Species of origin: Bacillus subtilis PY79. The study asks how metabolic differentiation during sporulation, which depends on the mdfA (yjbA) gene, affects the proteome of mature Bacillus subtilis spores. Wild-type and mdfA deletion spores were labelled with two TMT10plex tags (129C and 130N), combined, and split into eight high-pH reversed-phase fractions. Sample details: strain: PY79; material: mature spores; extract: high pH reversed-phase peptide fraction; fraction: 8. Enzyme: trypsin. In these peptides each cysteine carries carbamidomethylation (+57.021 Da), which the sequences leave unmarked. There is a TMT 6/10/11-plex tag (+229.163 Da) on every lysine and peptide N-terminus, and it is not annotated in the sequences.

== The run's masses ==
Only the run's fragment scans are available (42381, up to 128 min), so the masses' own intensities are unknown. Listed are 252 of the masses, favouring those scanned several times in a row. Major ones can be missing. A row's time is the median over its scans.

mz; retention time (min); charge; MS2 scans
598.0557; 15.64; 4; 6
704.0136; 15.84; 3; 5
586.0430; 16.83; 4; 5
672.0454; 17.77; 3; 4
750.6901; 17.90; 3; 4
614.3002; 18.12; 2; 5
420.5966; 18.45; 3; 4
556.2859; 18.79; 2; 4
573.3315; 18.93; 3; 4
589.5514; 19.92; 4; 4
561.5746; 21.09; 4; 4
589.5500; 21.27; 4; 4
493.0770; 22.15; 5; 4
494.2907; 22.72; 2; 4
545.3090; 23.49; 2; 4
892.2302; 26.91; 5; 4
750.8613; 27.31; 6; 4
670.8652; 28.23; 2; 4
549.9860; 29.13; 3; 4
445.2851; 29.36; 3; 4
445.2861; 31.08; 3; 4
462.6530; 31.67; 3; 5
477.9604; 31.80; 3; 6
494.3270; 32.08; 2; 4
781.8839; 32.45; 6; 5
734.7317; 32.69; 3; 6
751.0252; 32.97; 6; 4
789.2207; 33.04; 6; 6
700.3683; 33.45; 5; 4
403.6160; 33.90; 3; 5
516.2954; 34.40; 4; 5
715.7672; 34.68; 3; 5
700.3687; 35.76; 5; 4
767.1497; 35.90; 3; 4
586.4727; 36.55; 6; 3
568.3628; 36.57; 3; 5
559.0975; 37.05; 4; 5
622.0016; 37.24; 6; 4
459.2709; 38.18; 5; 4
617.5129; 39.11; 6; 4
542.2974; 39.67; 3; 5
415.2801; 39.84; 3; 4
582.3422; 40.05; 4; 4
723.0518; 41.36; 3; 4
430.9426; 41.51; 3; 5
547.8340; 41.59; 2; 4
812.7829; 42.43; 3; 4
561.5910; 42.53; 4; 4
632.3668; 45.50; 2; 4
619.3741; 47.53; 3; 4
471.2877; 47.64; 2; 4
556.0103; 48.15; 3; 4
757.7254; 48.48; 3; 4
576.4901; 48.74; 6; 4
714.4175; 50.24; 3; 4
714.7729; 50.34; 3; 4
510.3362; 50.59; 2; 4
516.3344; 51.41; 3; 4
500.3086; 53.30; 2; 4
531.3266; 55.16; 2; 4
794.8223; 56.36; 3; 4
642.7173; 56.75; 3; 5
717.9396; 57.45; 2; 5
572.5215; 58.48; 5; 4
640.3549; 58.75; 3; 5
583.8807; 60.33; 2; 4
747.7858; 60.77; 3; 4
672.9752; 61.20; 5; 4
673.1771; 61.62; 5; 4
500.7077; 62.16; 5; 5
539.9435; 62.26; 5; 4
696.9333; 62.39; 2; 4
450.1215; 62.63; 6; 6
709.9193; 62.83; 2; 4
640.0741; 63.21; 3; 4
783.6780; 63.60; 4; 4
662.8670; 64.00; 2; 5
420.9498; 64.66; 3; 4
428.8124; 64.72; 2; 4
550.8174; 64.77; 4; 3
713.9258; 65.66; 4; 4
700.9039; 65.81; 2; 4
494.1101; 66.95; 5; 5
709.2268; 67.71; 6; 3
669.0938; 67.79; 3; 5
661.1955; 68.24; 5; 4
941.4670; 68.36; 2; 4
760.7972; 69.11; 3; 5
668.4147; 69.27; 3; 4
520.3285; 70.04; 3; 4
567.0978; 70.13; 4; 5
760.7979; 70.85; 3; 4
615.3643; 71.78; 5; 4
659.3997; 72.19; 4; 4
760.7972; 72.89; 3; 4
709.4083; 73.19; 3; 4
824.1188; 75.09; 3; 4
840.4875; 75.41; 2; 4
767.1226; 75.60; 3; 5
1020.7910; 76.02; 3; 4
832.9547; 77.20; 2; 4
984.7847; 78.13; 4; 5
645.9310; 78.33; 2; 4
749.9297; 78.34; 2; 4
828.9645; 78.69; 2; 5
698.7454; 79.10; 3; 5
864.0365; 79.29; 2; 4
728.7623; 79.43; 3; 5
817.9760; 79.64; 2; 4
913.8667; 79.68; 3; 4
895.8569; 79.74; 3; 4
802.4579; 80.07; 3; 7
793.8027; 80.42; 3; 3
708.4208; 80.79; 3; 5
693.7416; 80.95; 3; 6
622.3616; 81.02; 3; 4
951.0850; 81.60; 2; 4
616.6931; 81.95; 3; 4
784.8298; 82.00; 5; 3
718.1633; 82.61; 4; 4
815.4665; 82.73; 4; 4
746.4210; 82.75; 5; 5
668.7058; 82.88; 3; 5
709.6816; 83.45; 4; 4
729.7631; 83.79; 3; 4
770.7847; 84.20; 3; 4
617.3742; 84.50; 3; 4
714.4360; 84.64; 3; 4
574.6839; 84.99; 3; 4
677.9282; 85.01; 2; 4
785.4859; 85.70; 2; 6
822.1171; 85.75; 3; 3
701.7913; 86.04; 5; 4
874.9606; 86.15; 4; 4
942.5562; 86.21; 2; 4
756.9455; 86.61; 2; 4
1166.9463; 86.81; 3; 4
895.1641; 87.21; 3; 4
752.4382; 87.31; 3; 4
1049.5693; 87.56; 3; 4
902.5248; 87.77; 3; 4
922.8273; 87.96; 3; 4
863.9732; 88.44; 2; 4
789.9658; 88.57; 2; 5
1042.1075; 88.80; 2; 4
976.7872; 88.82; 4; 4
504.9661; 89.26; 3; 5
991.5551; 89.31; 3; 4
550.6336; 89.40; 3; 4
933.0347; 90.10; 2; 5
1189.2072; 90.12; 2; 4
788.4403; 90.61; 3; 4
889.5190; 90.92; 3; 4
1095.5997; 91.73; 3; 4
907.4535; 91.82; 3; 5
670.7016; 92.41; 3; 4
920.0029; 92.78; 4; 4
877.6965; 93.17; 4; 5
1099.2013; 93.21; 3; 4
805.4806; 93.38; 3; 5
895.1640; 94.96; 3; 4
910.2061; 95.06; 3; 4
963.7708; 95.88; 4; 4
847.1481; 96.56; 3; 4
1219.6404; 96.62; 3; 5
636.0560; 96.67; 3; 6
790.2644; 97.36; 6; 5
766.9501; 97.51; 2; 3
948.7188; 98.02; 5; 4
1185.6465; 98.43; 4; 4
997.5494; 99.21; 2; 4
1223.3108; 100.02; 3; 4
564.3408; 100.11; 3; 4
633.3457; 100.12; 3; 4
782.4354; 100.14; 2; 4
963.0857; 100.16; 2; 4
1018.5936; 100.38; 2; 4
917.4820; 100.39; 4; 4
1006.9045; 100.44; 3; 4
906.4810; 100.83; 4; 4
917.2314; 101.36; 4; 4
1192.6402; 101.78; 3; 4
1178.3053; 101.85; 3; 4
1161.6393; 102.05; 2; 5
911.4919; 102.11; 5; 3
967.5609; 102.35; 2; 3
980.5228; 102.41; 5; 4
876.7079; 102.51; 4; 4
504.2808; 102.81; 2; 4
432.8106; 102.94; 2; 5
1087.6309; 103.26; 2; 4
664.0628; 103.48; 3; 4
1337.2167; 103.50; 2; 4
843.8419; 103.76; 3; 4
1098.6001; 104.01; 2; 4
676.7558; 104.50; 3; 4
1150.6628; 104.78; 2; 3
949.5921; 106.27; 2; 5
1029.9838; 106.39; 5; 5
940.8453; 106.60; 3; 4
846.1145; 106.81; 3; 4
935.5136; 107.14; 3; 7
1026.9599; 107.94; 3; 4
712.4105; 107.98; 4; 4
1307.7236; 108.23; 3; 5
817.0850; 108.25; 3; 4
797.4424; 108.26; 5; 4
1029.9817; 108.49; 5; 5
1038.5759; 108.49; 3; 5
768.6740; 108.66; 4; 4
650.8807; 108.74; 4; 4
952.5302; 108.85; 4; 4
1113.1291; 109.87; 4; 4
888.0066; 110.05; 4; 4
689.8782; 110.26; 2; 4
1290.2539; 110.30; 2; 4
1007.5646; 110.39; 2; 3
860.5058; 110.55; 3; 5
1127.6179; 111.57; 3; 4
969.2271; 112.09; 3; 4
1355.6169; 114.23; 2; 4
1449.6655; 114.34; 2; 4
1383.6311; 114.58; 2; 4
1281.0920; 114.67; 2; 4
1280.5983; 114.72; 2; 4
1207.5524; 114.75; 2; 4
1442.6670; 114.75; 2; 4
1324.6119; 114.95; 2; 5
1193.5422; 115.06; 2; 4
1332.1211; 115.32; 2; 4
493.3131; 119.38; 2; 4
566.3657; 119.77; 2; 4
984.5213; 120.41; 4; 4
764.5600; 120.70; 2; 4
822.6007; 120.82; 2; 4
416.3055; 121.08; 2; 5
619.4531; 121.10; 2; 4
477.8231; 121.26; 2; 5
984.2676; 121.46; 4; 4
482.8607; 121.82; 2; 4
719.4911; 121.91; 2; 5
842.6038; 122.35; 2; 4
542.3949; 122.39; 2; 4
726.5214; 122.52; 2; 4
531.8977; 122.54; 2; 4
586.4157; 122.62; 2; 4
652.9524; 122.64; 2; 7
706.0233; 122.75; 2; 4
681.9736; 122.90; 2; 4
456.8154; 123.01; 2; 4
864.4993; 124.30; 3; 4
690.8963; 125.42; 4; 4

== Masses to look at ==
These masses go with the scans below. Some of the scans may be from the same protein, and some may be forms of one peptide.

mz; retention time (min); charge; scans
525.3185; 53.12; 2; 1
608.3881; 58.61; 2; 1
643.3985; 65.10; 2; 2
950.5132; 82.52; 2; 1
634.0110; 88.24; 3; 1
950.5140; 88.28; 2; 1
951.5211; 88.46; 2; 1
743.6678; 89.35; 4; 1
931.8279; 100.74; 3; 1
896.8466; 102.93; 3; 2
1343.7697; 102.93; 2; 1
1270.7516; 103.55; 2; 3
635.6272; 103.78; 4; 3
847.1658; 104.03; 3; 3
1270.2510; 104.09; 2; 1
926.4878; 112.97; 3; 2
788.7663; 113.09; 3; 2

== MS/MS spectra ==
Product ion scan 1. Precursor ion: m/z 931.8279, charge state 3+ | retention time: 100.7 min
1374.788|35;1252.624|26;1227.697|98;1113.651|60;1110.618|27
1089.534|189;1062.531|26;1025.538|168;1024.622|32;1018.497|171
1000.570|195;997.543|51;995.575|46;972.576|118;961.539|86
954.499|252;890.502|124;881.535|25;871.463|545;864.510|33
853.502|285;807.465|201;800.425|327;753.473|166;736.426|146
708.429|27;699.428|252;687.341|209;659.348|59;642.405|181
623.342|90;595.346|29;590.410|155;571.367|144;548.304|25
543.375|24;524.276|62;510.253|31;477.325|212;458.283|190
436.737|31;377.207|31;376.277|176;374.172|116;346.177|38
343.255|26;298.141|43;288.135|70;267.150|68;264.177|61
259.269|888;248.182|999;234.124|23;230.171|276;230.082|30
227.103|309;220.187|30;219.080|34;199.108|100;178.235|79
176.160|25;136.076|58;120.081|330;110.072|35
Assignment: LDIAGPGFINFYM(+15.99)NNQYLTK (0.99)
Source protein: Arginine--tRNA ligase (argS, P46906)
Annotation: imm. F 120.081, imm. Y 136.076, intact tag 230.171, b1 343.255, y1 376.277, b2 458.283, y2 477.325, a3 543.375, b3 571.367, y3 590.410, b4 642.405, b5 699.428, y4 753.473, b7 853.502, y5-NH3 864.510, y5 881.535, a8 972.576, y6 995.575, b8 1000.570, b9 1113.651, b10 1227.697

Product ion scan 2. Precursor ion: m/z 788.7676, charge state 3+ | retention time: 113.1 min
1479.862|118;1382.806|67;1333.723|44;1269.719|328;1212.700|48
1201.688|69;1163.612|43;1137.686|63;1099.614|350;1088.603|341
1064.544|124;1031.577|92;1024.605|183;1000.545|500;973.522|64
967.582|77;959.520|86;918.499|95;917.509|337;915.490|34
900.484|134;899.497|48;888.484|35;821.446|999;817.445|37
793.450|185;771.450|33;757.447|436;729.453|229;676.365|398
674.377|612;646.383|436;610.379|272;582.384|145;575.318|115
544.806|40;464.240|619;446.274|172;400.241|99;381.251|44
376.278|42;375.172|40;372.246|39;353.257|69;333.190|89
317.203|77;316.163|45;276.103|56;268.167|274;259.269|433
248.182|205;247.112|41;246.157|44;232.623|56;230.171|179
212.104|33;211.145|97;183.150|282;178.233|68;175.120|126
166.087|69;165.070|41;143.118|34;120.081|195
Assignment: SM(+15.99)PLFPIGIVM(+15.99)QLTELSAR (0.99)
Source protein: HTH-type transcriptional regulator GlnR (glnR, P37582)
Annotation: imm. F 120.081, y1 175.120, internal PL-CO 183.150, internal PL 211.145, intact tag 230.171, y2 246.157, internal VM(+15.99) 247.112, internal PIG 268.167, internal M(+15.99)Q 276.103, y3-NH3 316.163, b1 317.203, y3 333.190, internal VM(+15.99)Q 375.172, internal PIGI 381.251, b2-CH4SO 400.241, y4 446.274, b2 464.240, y5 575.318, b4-CH4SO 610.379, a4 646.383, b4 674.377, y6 676.365, b5-CH4SO 757.447, a5 793.450, b5 821.446, y8-H2O 899.497, b6-H2O 900.484, y8 917.509, b6 918.499, b7-CH4SO 967.582, y9-CH4SO 1000.545, b8-CH4SO 1024.605, b7 1031.577, y9 1064.544, b8 1088.603, y10-CH4SO 1099.614, b9-CH4SO 1137.686, y10 1163.612, b9 1201.688, y11-CH4SO 1212.700, y12-CH4SO 1269.719, y12 1333.723, y13-CH4SO 1382.806, y14-CH4SO 1479.862

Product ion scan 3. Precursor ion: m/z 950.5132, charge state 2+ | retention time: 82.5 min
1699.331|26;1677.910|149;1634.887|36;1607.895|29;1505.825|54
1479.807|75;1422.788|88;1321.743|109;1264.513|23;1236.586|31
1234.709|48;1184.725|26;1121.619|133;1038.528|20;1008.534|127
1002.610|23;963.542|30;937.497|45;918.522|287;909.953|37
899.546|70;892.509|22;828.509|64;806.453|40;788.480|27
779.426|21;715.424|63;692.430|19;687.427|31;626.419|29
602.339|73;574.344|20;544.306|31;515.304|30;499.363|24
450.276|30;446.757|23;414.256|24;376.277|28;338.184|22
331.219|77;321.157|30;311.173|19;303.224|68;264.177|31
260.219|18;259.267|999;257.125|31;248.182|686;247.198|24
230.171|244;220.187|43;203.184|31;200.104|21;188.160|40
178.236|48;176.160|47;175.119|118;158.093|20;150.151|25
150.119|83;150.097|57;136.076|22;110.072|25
Assignment: TM(+15.99)TSLLAMGAGALVYR (0.99)
Source protein: Uncharacterized protein YrzQ (yrzQ, C0H461)
Annotation: imm. Y 136.076, y1-NH3 158.093, y1 175.119, internal AGA 200.104, intact tag 230.171, internal GAGA 257.125, a1 303.224, y2-NH3 321.157, b1 331.219, y2 338.184, b2-CH4SO 414.256, b3-CH4SO 515.304, b4-CH4SO 602.339, b5-CH4SO 715.424, b5 779.426, y8 806.453, b6-CH4SO 828.509, b6 892.509, b7-CH4SO 899.546, prec-CH4SO(2+) 918.522, y9 937.497, b7 963.542, y10 1008.534, y11 1121.619, y12 1234.709, y13 1321.743, y14 1422.788, y15-CH4SO 1505.825

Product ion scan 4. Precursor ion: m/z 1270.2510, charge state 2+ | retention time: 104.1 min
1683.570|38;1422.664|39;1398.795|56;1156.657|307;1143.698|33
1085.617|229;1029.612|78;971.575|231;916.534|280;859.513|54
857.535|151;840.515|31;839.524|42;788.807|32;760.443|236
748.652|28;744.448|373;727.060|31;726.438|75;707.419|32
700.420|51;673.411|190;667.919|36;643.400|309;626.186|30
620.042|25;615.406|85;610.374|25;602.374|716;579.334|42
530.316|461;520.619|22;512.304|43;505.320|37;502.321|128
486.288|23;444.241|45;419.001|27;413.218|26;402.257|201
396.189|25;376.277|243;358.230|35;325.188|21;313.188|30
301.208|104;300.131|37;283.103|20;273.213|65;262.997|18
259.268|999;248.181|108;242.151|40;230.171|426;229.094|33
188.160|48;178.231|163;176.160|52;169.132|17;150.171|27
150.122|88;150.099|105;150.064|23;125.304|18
Assignment: ATQITLNNALQLIGVSAPEK (0.99)
Source protein: Arginine--tRNA ligase (argS, P46906)
Annotation: internal NN 229.094, intact tag 230.171, internal QI 242.151, a1 273.213, internal NNA 300.131, b1 301.208, internal ALQ 313.188, y1 376.277, b2 402.257, internal LNNA 413.218, a3 502.321, y2 505.320, b3-H2O 512.304, b3 530.316, y3 602.374, a4 615.406, b4 643.400, y4 673.411, b5-H2O 726.438, b5 744.448, y5 760.443, b6-H2O 839.524, b6 857.535, y6 859.513, y7 916.534, b7 971.575, y8 1029.612, b8 1085.617, b9 1156.657

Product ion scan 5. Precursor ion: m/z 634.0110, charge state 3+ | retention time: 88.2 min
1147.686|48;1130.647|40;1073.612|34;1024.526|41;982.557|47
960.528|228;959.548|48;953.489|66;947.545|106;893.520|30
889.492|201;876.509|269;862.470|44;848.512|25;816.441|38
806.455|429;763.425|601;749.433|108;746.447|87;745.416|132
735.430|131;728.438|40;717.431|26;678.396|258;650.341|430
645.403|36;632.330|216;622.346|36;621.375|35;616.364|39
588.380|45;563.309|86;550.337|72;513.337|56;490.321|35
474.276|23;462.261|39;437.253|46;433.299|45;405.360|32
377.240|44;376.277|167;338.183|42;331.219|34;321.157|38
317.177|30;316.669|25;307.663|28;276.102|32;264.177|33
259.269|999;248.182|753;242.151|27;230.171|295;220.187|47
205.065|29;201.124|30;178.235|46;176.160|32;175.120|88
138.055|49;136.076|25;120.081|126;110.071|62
Same neutral mass as scan 3, at another charge, but 6 min later. A modification may sit on another residue here, which would move the fragments between the two sites. Recurring here: that scan's b1, y1, y2 and y8.
Assignment: TMTSLLAM(+15.99)GAGALVYR (0.99)
Source protein: Uncharacterized protein YrzQ (yrzQ, C0H461)
Annotation: imm. Y 136.076, y1 175.120, internal SL 201.124, internal M(+15.99)G 205.065, intact tag 230.171, internal GAL 242.151, internal AM(+15.99)G 276.102, y2-NH3 321.157, b1 331.219, y2 338.183, y3 437.253, b2 462.261, y4 550.337, b3 563.309, y5 621.375, a4 622.346, b4-H2O 632.330, b4 650.341, y6 678.396, a5 735.430, b5-H2O 745.416, y7 749.433, b5 763.425, y8 806.455, a6 848.512, b6 876.509, y9-CH4SO 889.492, b7 947.545, y9 953.489, y10-CH4SO 960.528, y10 1024.526, y11-CH4SO 1073.612

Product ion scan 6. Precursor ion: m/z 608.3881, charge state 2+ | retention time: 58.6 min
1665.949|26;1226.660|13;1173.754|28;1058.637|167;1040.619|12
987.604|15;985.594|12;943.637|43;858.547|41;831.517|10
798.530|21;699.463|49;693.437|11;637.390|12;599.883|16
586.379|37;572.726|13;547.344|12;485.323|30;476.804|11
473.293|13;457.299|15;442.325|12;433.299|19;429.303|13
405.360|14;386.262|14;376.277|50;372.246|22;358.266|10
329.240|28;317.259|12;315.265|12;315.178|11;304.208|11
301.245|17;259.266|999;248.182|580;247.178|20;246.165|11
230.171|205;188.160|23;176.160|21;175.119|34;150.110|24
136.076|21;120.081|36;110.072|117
Assignment: GVSLIVVGSR (0.90)
Source protein: Universal stress protein YxiE (yxiE, P42297)
Annotation: y1 175.119, intact tag 230.171, a2 358.266, y7(2+) 372.246, b2 386.262, b3 473.293, b4 586.379, b5 699.463, b6 798.530

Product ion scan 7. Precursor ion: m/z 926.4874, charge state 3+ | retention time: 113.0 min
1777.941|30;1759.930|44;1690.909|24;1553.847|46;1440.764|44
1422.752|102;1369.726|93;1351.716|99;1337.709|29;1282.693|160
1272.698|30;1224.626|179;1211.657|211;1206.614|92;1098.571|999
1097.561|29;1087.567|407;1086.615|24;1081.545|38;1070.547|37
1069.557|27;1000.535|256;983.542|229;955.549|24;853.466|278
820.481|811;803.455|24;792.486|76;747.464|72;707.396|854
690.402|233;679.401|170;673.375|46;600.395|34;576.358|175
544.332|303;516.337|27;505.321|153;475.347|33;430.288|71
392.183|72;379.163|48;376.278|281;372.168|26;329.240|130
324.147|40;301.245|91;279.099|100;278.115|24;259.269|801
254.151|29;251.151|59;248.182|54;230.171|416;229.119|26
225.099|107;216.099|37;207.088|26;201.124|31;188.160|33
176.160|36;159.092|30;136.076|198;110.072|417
Assignment: VTNYIYDLASALHSFYNAEK (0.99)
Source protein: Arginine--tRNA ligase (argS, P46906)
Annotation: imm. H 110.072, imm. Y 136.076, internal DL-CO 201.124, internal HS-H2O 207.088, internal TN 216.099, internal HS 225.099, internal DL 229.119, intact tag 230.171, internal LH 251.151, internal NY 278.115, internal YD 279.099, a1 301.245, b1 329.240, internal HSF 372.168, y1 376.278, internal TNY 379.163, internal IYD 392.183, b2 430.288, y2 505.321, a3 516.337, b3 544.332, y3 576.358, y4-NH3 673.375, a4 679.401, y4 690.402, b4 707.396, a5 792.486, b5-NH3 803.455, b5 820.481, y5 853.466, a6 955.549, b6 983.542, y6 1000.535, y7-H2O 1069.557, y7-NH3 1070.547, b7-NH3 1081.545, y7 1087.567, b7 1098.571, y8-H2O 1206.614, b8 1211.657, y8 1224.626, b9 1282.693, y9 1337.709, b10-H2O 1351.716, b10 1369.726, b11-H2O 1422.752, b11 1440.764, b12 1553.847, b13 1690.909, b14-H2O 1759.930, b14 1777.941

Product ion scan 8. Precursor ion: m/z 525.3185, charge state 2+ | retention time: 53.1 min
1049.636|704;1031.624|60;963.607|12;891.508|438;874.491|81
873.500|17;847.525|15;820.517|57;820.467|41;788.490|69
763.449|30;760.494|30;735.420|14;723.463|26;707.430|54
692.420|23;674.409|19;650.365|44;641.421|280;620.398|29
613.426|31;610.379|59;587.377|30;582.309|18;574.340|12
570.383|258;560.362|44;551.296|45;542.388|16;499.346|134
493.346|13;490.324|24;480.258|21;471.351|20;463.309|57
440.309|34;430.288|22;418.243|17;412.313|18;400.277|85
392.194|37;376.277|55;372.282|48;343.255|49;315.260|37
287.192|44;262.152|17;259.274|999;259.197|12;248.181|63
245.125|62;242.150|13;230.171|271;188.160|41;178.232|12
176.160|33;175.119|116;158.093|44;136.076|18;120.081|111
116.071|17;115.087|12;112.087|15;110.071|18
Assignment: LGLQFSR (0.95)
Source protein: Uncharacterized protein (SC09_Contig25orf00590, A0A0D1KP77)
Annotation: imm. R-NH3 112.087, imm. F 120.081, y1-NH3 158.093, y1 175.119, intact tag 230.171, y2-NH3 245.125, y2 262.152, a1 315.260, b1 343.255, a2 372.282, y3-NH3 392.194, b2 400.277, a4 613.426, b4 641.421, y5 650.365, a5 760.494, b5 788.490, prec 1049.636

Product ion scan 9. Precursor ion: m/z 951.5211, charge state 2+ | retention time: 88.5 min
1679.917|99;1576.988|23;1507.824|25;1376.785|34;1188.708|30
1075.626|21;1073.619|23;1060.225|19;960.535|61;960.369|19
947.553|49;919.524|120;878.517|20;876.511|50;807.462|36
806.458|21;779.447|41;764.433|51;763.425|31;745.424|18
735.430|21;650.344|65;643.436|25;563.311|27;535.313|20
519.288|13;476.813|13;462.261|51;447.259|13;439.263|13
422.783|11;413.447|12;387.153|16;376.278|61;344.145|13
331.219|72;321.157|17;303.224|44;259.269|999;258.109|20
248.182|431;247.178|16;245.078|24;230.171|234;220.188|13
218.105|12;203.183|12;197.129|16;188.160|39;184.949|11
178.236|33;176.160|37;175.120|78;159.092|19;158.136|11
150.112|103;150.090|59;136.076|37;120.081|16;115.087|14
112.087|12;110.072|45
Assignment: TMTSLLAM(+15.99)GAGALVYR as its M+2 isotope (0.99)
Source protein: Uncharacterized protein YrzQ (yrzQ, C0H461)
Annotation: imm. R-NH3 112.087, imm. Y 136.076, y1 175.120, intact tag 230.171, a1 303.224, y2-NH3 321.157, b1 331.219, b2 462.261, a3 535.313, b3 563.311, b4 650.344, a5 735.430, b5-H2O 745.424, b5 763.425, b5+i 764.433, y8 806.458, y8+i 807.462, b6 876.511, b7 947.553, y10-CH4SO 960.535, y11-CH4SO 1073.619

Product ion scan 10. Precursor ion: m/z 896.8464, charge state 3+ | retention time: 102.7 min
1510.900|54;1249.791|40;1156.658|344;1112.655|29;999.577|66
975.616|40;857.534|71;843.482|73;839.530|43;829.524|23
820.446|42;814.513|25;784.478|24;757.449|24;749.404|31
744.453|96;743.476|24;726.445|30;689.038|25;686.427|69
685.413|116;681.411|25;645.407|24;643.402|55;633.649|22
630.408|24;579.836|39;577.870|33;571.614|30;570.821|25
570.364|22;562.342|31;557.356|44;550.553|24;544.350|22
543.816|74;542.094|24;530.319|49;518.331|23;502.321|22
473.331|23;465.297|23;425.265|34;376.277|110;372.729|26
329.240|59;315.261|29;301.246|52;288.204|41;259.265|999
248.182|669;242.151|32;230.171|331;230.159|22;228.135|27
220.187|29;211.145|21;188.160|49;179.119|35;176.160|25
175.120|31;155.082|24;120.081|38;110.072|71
Assignment: ATQITLNNALQLIGVSAPEKM(+15.99) as its M+2 isotope (0.65); else ATQITLNNALQLIGVSAP(+15.99)EKM as its M+2 isotope (0.20)
Localization is not certain.
Source protein: Arginine--tRNA ligase (argS, P46906)
Annotation for the first candidate: intact tag 230.171, a3 502.321, b3 530.319, y9-H2O(2+) 579.836, b4 643.402, y4-CH4SO 685.413, b5-H2O 726.445, b5 744.453, y4 749.404, y5 820.446, b6-H2O 839.530, y6-CH4SO 843.482, b6 857.534, y8-CH4SO 999.577, y9-CH4SO 1112.655, b9 1156.658, b12 1510.900

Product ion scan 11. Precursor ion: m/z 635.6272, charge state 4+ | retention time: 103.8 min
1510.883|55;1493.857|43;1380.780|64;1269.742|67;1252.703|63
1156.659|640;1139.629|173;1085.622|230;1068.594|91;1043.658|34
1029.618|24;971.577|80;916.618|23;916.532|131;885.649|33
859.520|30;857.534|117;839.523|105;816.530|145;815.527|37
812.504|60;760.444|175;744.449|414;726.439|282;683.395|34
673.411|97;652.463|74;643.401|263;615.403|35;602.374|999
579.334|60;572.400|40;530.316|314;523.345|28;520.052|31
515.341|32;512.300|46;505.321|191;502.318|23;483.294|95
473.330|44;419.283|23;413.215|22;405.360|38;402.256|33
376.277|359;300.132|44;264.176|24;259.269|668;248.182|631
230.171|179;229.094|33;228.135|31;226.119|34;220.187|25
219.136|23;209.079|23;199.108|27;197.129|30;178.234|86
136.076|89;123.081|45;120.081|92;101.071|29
The same neutral mass as scan 4, at another charge and at about the same time. Recurring here: that scan's y1, y2, y3, y4, y5, y6, y7 and y8.
Assignment: ATQITLNNALQLIGVSAPEK (0.99)
Source protein: Arginine--tRNA ligase (argS, P46906)
Annotation: imm. Q 101.071, internal LN 228.135, internal NN 229.094, intact tag 230.171, internal NNA 300.132, y1 376.277, b2 402.256, internal LNNA 413.215, a3 502.318, y2 505.321, b3-H2O 512.300, b3 530.316, y3 602.374, a4 615.403, b4 643.401, y4 673.411, b5-H2O 726.439, b5 744.449, y5 760.444, b6-H2O 839.523, b6 857.534, y6 859.520, y7 916.532, b7 971.577, y8 1029.618, b8-NH3 1068.594, b8 1085.622, b9-NH3 1139.629, b9 1156.659, b10 1269.742, b11-NH3 1380.780, b12-NH3 1493.857, b12 1510.883

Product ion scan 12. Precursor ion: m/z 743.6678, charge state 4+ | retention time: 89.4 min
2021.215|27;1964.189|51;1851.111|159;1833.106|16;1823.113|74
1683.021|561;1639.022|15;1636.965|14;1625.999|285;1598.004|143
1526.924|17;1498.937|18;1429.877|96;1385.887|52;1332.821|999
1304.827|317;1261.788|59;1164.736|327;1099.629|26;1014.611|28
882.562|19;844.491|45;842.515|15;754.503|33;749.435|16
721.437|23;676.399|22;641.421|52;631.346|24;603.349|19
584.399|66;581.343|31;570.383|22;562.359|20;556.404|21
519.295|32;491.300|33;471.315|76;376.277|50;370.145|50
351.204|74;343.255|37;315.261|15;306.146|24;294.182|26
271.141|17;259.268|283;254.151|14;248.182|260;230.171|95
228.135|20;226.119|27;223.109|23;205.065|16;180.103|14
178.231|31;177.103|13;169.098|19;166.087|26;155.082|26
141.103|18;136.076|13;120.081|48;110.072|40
Assignment: not identified

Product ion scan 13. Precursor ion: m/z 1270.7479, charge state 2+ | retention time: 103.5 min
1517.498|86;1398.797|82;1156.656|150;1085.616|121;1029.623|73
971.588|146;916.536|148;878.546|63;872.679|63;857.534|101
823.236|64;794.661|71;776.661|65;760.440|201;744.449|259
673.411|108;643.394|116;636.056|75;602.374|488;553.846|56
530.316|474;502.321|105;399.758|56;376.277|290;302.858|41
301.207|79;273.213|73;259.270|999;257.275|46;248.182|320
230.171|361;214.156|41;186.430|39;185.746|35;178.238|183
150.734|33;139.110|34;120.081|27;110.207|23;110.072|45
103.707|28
Assignment: ATQITLNNALQLIGVSAPEK as its M+1 isotope (0.95); else ATQITLNNALQ(+0.98)LIGVSAPEK (0.05)
The 1 Da shift has two readings: isotope or deamidation.
Source protein: Arginine--tRNA ligase (argS, P46906)
Annotation for the first candidate: intact tag 230.171, a1 273.213, b1 301.207, y1 376.277, a3 502.321, b3 530.316, y3 602.374, b4 643.394, y4 673.411, b5 744.449, y5 760.440, b6 857.534, y7 916.536, b7 971.588, y8 1029.623, b8 1085.616, b9 1156.656

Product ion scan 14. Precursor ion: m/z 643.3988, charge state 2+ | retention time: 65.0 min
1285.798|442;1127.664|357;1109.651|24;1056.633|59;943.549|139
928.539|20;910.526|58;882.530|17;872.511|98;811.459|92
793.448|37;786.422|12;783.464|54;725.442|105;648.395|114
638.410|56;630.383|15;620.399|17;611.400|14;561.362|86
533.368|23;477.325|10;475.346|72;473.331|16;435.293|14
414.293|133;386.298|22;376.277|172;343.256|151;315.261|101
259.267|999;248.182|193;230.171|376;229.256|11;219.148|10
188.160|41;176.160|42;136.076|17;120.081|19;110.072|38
Assignment: LAFSYVK (0.99)
Source protein: RNA polymerase sigma factor SigV (sigV, O05404)
Annotation: imm. F 120.081, imm. Y 136.076, intact tag 230.171, a1 315.261, b1 343.256, y1 376.277, a2 386.298, b2 414.293, y2 475.346, a3 533.368, b3 561.362, y3-H2O 620.399, b4-H2O 630.383, y3 638.410, b4 648.395, y4 725.442, a5 783.464, b5-H2O 793.448, b5 811.459, y5 872.511, a6 882.530, b6 910.526, y6 943.549, prec 1285.798

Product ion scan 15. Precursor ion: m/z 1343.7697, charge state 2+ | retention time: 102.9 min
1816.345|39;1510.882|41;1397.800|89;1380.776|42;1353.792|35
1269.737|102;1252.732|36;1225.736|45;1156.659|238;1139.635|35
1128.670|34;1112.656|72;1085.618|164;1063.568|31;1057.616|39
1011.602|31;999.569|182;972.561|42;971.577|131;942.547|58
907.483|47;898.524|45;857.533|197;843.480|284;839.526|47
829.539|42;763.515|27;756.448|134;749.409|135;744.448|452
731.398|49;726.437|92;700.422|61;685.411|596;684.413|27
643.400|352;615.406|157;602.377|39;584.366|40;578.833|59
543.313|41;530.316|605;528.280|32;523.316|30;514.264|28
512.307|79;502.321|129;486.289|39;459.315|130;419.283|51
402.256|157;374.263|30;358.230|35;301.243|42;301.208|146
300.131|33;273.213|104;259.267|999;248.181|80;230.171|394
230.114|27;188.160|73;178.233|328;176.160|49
Relative to scan 4, this peptide measures about 147.04 Da heavier. The peaks in common include that scan's b2, b3, b4, b5, b6, b7, b8 and b9. Moved by the same mass: scan 4's y1 to 523.316 (y2 here), y3 to 749.409 (y4 here), y5 to 907.483 (y6 here), y7 to 1063.568 (y8 here).
Assignment: ATQITLNNALQLIGVSAPEKM(+15.99) (0.95)
Source protein: Arginine--tRNA ligase (argS, P46906)
Annotation: internal TQ 230.114, intact tag 230.171, a1 273.213, internal NNA 300.131, b1 301.208, a2 374.263, b2 402.256, y2-CH4SO 459.315, a3 502.321, b3-H2O 512.307, y2 523.316, b3 530.316, internal PEK 584.366, a4 615.406, b4 643.400, y4-CH4SO 685.411, b5-H2O 726.437, y4-H2O 731.398, b5 744.448, y4 749.409, y5-CH4SO 756.448, a6 829.539, b6-H2O 839.526, y6-CH4SO 843.480, b6 857.533, y6 907.483, y7-CH4SO 942.547, b7 971.577, y8-CH4SO 999.569, y8 1063.568, b8 1085.618, y9-CH4SO 1112.656, b9-NH3 1139.635, b9 1156.659, y10-CH4SO 1225.736, b10 1269.737, y11-CH4SO 1353.792, b11-NH3 1380.776, b11 1397.800, b12 1510.882

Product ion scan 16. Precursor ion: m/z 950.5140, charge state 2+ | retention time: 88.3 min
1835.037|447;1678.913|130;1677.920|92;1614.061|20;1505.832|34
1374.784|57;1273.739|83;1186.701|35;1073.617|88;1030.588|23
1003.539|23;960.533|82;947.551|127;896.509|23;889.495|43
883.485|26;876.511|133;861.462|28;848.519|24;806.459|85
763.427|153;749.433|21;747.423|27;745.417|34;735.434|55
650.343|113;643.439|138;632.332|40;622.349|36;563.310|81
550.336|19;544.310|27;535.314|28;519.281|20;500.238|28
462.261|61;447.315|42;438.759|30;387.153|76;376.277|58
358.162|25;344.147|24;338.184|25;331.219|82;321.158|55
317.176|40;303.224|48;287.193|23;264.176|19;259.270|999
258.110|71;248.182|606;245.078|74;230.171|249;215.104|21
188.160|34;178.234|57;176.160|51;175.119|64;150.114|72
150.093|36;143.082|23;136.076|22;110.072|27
The same precursor as scan 3, but 6 min later. A modification may sit on another residue here, which would move the fragments between the two sites. The peaks in common include scan 3's b1, y1, y2 and y8.
Assignment: TMTSLLAM(+15.99)GAGALVYR (0.99)
Source protein: Uncharacterized protein YrzQ (yrzQ, C0H461)
Annotation: imm. Y 136.076, y1 175.119, intact tag 230.171, a1 303.224, y2-NH3 321.158, b1 331.219, y2 338.184, b2 462.261, a3 535.314, y4 550.336, b3 563.310, a4 622.349, b4-H2O 632.332, b4 650.343, a5 735.434, b5-H2O 745.417, y7 749.433, b5 763.427, y8 806.459, a6 848.519, b6 876.511, y9-CH4SO 889.495, b7 947.551, y10-CH4SO 960.533, b8-CH4SO 1030.588, y11-CH4SO 1073.617, y12-CH4SO 1186.701, y13-CH4SO 1273.739, y14-CH4SO 1374.784, y15-CH4SO 1505.832

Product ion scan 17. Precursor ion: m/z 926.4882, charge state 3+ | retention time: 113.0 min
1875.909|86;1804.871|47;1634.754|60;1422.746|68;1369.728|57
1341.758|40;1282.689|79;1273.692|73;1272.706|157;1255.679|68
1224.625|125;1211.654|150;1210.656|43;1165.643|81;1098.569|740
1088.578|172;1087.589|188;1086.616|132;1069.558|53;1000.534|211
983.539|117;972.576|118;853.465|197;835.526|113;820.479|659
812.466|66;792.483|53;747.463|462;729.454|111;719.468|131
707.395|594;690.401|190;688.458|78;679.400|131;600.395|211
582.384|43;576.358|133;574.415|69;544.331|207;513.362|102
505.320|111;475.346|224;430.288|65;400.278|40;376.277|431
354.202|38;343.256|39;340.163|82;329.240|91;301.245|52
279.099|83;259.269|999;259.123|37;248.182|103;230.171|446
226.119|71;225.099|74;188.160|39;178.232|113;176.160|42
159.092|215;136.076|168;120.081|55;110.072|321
Same precursor as scan 7 and at about the same time. Shared peaks include scan 7's b10, y1, y2, y3, y4, y5, y6 and y8.
Assignment: VTNYIYDLASALHSFYNAEK (0.99)
Source protein: Arginine--tRNA ligase (argS, P46906)
Annotation: imm. H 110.072, imm. F 120.081, imm. Y 136.076, internal HS 225.099, intact tag 230.171, internal YD 279.099, a1 301.245, b1 329.240, y1 376.277, b2 430.288, y2 505.320, b3 544.331, y3 576.358, a4 679.400, y4 690.401, b4 707.395, a5 792.483, b5 820.479, y5 853.465, b6 983.539, y6 1000.534, y7-H2O 1069.558, b7 1098.569, b8 1211.654, y8 1224.625, b9 1282.689, b10 1369.728, b11-H2O 1422.746

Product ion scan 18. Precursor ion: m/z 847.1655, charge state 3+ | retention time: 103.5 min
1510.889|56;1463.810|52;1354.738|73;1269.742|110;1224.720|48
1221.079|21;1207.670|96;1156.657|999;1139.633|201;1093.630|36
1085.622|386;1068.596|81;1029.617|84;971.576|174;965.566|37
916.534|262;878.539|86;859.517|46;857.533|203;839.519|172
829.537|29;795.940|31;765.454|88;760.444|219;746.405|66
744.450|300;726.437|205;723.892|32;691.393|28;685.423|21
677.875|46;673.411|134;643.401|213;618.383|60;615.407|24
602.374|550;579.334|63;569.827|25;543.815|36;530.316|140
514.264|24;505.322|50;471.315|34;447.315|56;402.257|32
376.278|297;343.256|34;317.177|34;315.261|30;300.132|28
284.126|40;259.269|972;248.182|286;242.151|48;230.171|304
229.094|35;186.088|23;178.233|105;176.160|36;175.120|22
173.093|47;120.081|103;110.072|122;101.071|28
Same neutral mass as scan 11, in a different charge state and at about the same time. Shared peaks include scan 11's y1, y2, y3, y4, y5, y6, y7 and y8.
Assignment: ATQITLNNALQLIGVSAPEK (0.99)
Source protein: Arginine--tRNA ligase (argS, P46906)
Annotation: imm. Q 101.071, internal NA 186.088, internal NN 229.094, intact tag 230.171, internal QI 242.151, internal NNA 300.132, y1 376.278, b2 402.257, y2 505.322, b3 530.316, y3 602.374, a4 615.407, b4 643.401, y4 673.411, b5-H2O 726.437, b5 744.450, y5 760.444, a6 829.537, b6-H2O 839.519, b6 857.533, y6 859.517, y7 916.534, b7 971.576, y8 1029.617, b8-NH3 1068.596, b8 1085.622, b9-NH3 1139.633, b9 1156.657, b10 1269.742, b12 1510.889

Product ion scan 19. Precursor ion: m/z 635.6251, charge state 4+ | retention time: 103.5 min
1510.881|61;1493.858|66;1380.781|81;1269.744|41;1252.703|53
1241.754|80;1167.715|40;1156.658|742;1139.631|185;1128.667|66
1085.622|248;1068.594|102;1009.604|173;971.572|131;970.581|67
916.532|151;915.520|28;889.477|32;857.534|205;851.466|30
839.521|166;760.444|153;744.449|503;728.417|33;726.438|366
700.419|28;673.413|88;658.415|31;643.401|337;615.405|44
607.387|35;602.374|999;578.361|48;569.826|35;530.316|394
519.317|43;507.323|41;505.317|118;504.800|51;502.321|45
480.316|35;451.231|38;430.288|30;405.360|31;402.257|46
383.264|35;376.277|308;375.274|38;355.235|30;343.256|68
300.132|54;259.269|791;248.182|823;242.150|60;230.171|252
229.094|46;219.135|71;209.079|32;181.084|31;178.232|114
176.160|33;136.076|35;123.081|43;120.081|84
Same neutral mass as scan 18, at another charge and at about the same time. Recurring here: that scan's b10, b12, y1, y2, y3, y4, y5 and y7.
Assignment: ATQITLNNALQLIGVSAPEK (0.99)
Source protein: Arginine--tRNA ligase (argS, P46906)
Annotation: internal NN 229.094, intact tag 230.171, internal QI 242.150, internal NNA 300.132, internal LQL 355.235, y1 376.277, b2 402.257, a3 502.321, y2 505.317, b3 530.316, y3 602.374, a4 615.405, b4 643.401, y4 673.413, b5-H2O 726.438, b5 744.449, y5 760.444, b6-H2O 839.521, b6 857.534, y7 916.532, b7 971.572, b8-NH3 1068.594, b8 1085.622, a9 1128.667, b9-NH3 1139.631, b9 1156.658, a10 1241.754, b10 1269.744, b11-NH3 1380.781, b12-NH3 1493.858, b12 1510.881

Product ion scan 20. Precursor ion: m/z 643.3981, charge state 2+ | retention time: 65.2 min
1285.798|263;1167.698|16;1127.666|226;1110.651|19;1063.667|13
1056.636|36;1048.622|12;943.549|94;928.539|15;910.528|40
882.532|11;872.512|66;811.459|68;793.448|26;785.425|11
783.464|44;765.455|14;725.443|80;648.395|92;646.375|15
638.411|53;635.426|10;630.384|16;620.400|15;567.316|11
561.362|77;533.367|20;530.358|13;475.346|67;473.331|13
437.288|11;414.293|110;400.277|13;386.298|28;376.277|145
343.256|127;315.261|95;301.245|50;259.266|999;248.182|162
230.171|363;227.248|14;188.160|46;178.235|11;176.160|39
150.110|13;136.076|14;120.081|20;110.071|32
The same precursor as scan 14 and at about the same time. The peaks in common include scan 14's b5, b6, y1, y2, y3, y4, y5 and y6.
Assignment: LAFSYVK (0.99)
Source protein: RNA polymerase sigma factor SigV (sigV, O05404)
Annotation: imm. F 120.081, imm. Y 136.076, intact tag 230.171, a1 315.261, b1 343.256, y1 376.277, a2 386.298, b2 414.293, y2 475.346, a3 533.367, b3 561.362, y3-H2O 620.400, b4-H2O 630.384, y3 638.411, b4 648.395, y4 725.443, a5 783.464, b5-H2O 793.448, b5 811.459, y5 872.512, a6 882.532, b6 910.528, y6 943.549, prec 1285.798

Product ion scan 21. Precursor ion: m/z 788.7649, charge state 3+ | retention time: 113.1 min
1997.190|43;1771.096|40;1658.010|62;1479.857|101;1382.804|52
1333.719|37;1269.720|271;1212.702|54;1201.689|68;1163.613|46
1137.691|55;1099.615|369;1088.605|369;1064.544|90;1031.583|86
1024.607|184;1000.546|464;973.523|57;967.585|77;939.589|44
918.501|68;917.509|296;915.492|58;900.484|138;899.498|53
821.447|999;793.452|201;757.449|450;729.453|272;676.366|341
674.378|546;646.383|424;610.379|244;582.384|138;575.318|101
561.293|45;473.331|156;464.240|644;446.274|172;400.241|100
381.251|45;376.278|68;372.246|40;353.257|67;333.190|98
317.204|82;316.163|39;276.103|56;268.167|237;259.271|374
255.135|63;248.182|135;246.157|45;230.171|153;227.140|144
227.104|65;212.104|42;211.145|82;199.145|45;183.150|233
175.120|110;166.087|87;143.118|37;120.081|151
The same precursor as scan 2 and at about the same time. Recurring here: that scan's y3, y4, y5, y6, y8, y9, y10 and y12.
Assignment: SM(+15.99)PLFPIGIVM(+15.99)QLTELSAR (0.99)
Source protein: HTH-type transcriptional regulator GlnR (glnR, P37582)
Annotation: imm. F 120.081, y1 175.120, internal PL-CO 183.150, internal PL 211.145, intact tag 230.171, y2 246.157, internal PIG 268.167, internal M(+15.99)Q 276.103, y3-NH3 316.163, b1 317.204, y3 333.190, internal PIGI 381.251, b2-CH4SO 400.241, y4 446.274, b2 464.240, b3 561.293, y5 575.318, b4-CH4SO 610.379, a4 646.383, b4 674.378, y6 676.366, b5-CH4SO 757.449, a5 793.452, b5 821.447, y8-H2O 899.498, b6-H2O 900.484, y8 917.509, b6 918.501, b7-CH4SO 967.585, y9-CH4SO 1000.546, b8-CH4SO 1024.607, b7 1031.583, y9 1064.544, b8 1088.605, y10-CH4SO 1099.615, b9-CH4SO 1137.691, y10 1163.613, b9 1201.689, y11-CH4SO 1212.702, y12-CH4SO 1269.720, y12 1333.719, y13-CH4SO 1382.804, y14-CH4SO 1479.857

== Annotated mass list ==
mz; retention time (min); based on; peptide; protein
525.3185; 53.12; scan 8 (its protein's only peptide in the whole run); LGLQFSR; Uncharacterized protein (A0A0D1KP77) (rests on one peptide)
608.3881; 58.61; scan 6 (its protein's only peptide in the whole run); GVSLIVVGSR; yxiE (rests on one peptide)
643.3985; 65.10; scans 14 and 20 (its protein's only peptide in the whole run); LAFSYVK; sigV (rests on one peptide)
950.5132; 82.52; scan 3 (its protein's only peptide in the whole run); TM(+15.99)TSLLAMGAGALVYR; yrzQ (rests on one peptide)
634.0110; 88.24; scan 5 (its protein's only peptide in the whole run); TMTSLLAM(+15.99)GAGALVYR; yrzQ (rests on one peptide)
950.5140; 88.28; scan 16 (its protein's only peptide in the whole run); TMTSLLAM(+15.99)GAGALVYR; yrzQ (rests on one peptide)
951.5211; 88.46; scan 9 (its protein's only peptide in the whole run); TMTSLLAM(+15.99)GAGALVYR as its M+2 isotope; yrzQ (rests on one peptide)
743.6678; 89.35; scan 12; unassigned; -
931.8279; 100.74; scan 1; LDIAGPGFINFYM(+15.99)NNQYLTK; argS
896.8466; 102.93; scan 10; ATQITLNNALQLIGVSAPEKM(+15.99) as its M+2 isotope (site uncertain); argS
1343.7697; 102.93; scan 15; ATQITLNNALQLIGVSAPEKM(+15.99); argS
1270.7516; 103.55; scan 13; ATQITLNNALQLIGVSAPEK as its M+1 isotope; argS
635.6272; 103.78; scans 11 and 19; ATQITLNNALQLIGVSAPEK; argS
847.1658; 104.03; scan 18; ATQITLNNALQLIGVSAPEK; argS
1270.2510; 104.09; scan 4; ATQITLNNALQLIGVSAPEK; argS
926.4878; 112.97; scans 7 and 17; VTNYIYDLASALHSFYNAEK; argS
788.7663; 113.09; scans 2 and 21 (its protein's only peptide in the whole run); SM(+15.99)PLFPIGIVM(+15.99)QLTELSAR; glnR (rests on one peptide)

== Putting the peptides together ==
- Scans 1, 4, 7, 10, 11, 13, 15, 17, 18 and 19: 4 peptides of Arginine--tRNA ligase (argS, P46906). These scans cover residues 83-102, 498-517 and 536-556 of its 556 residues.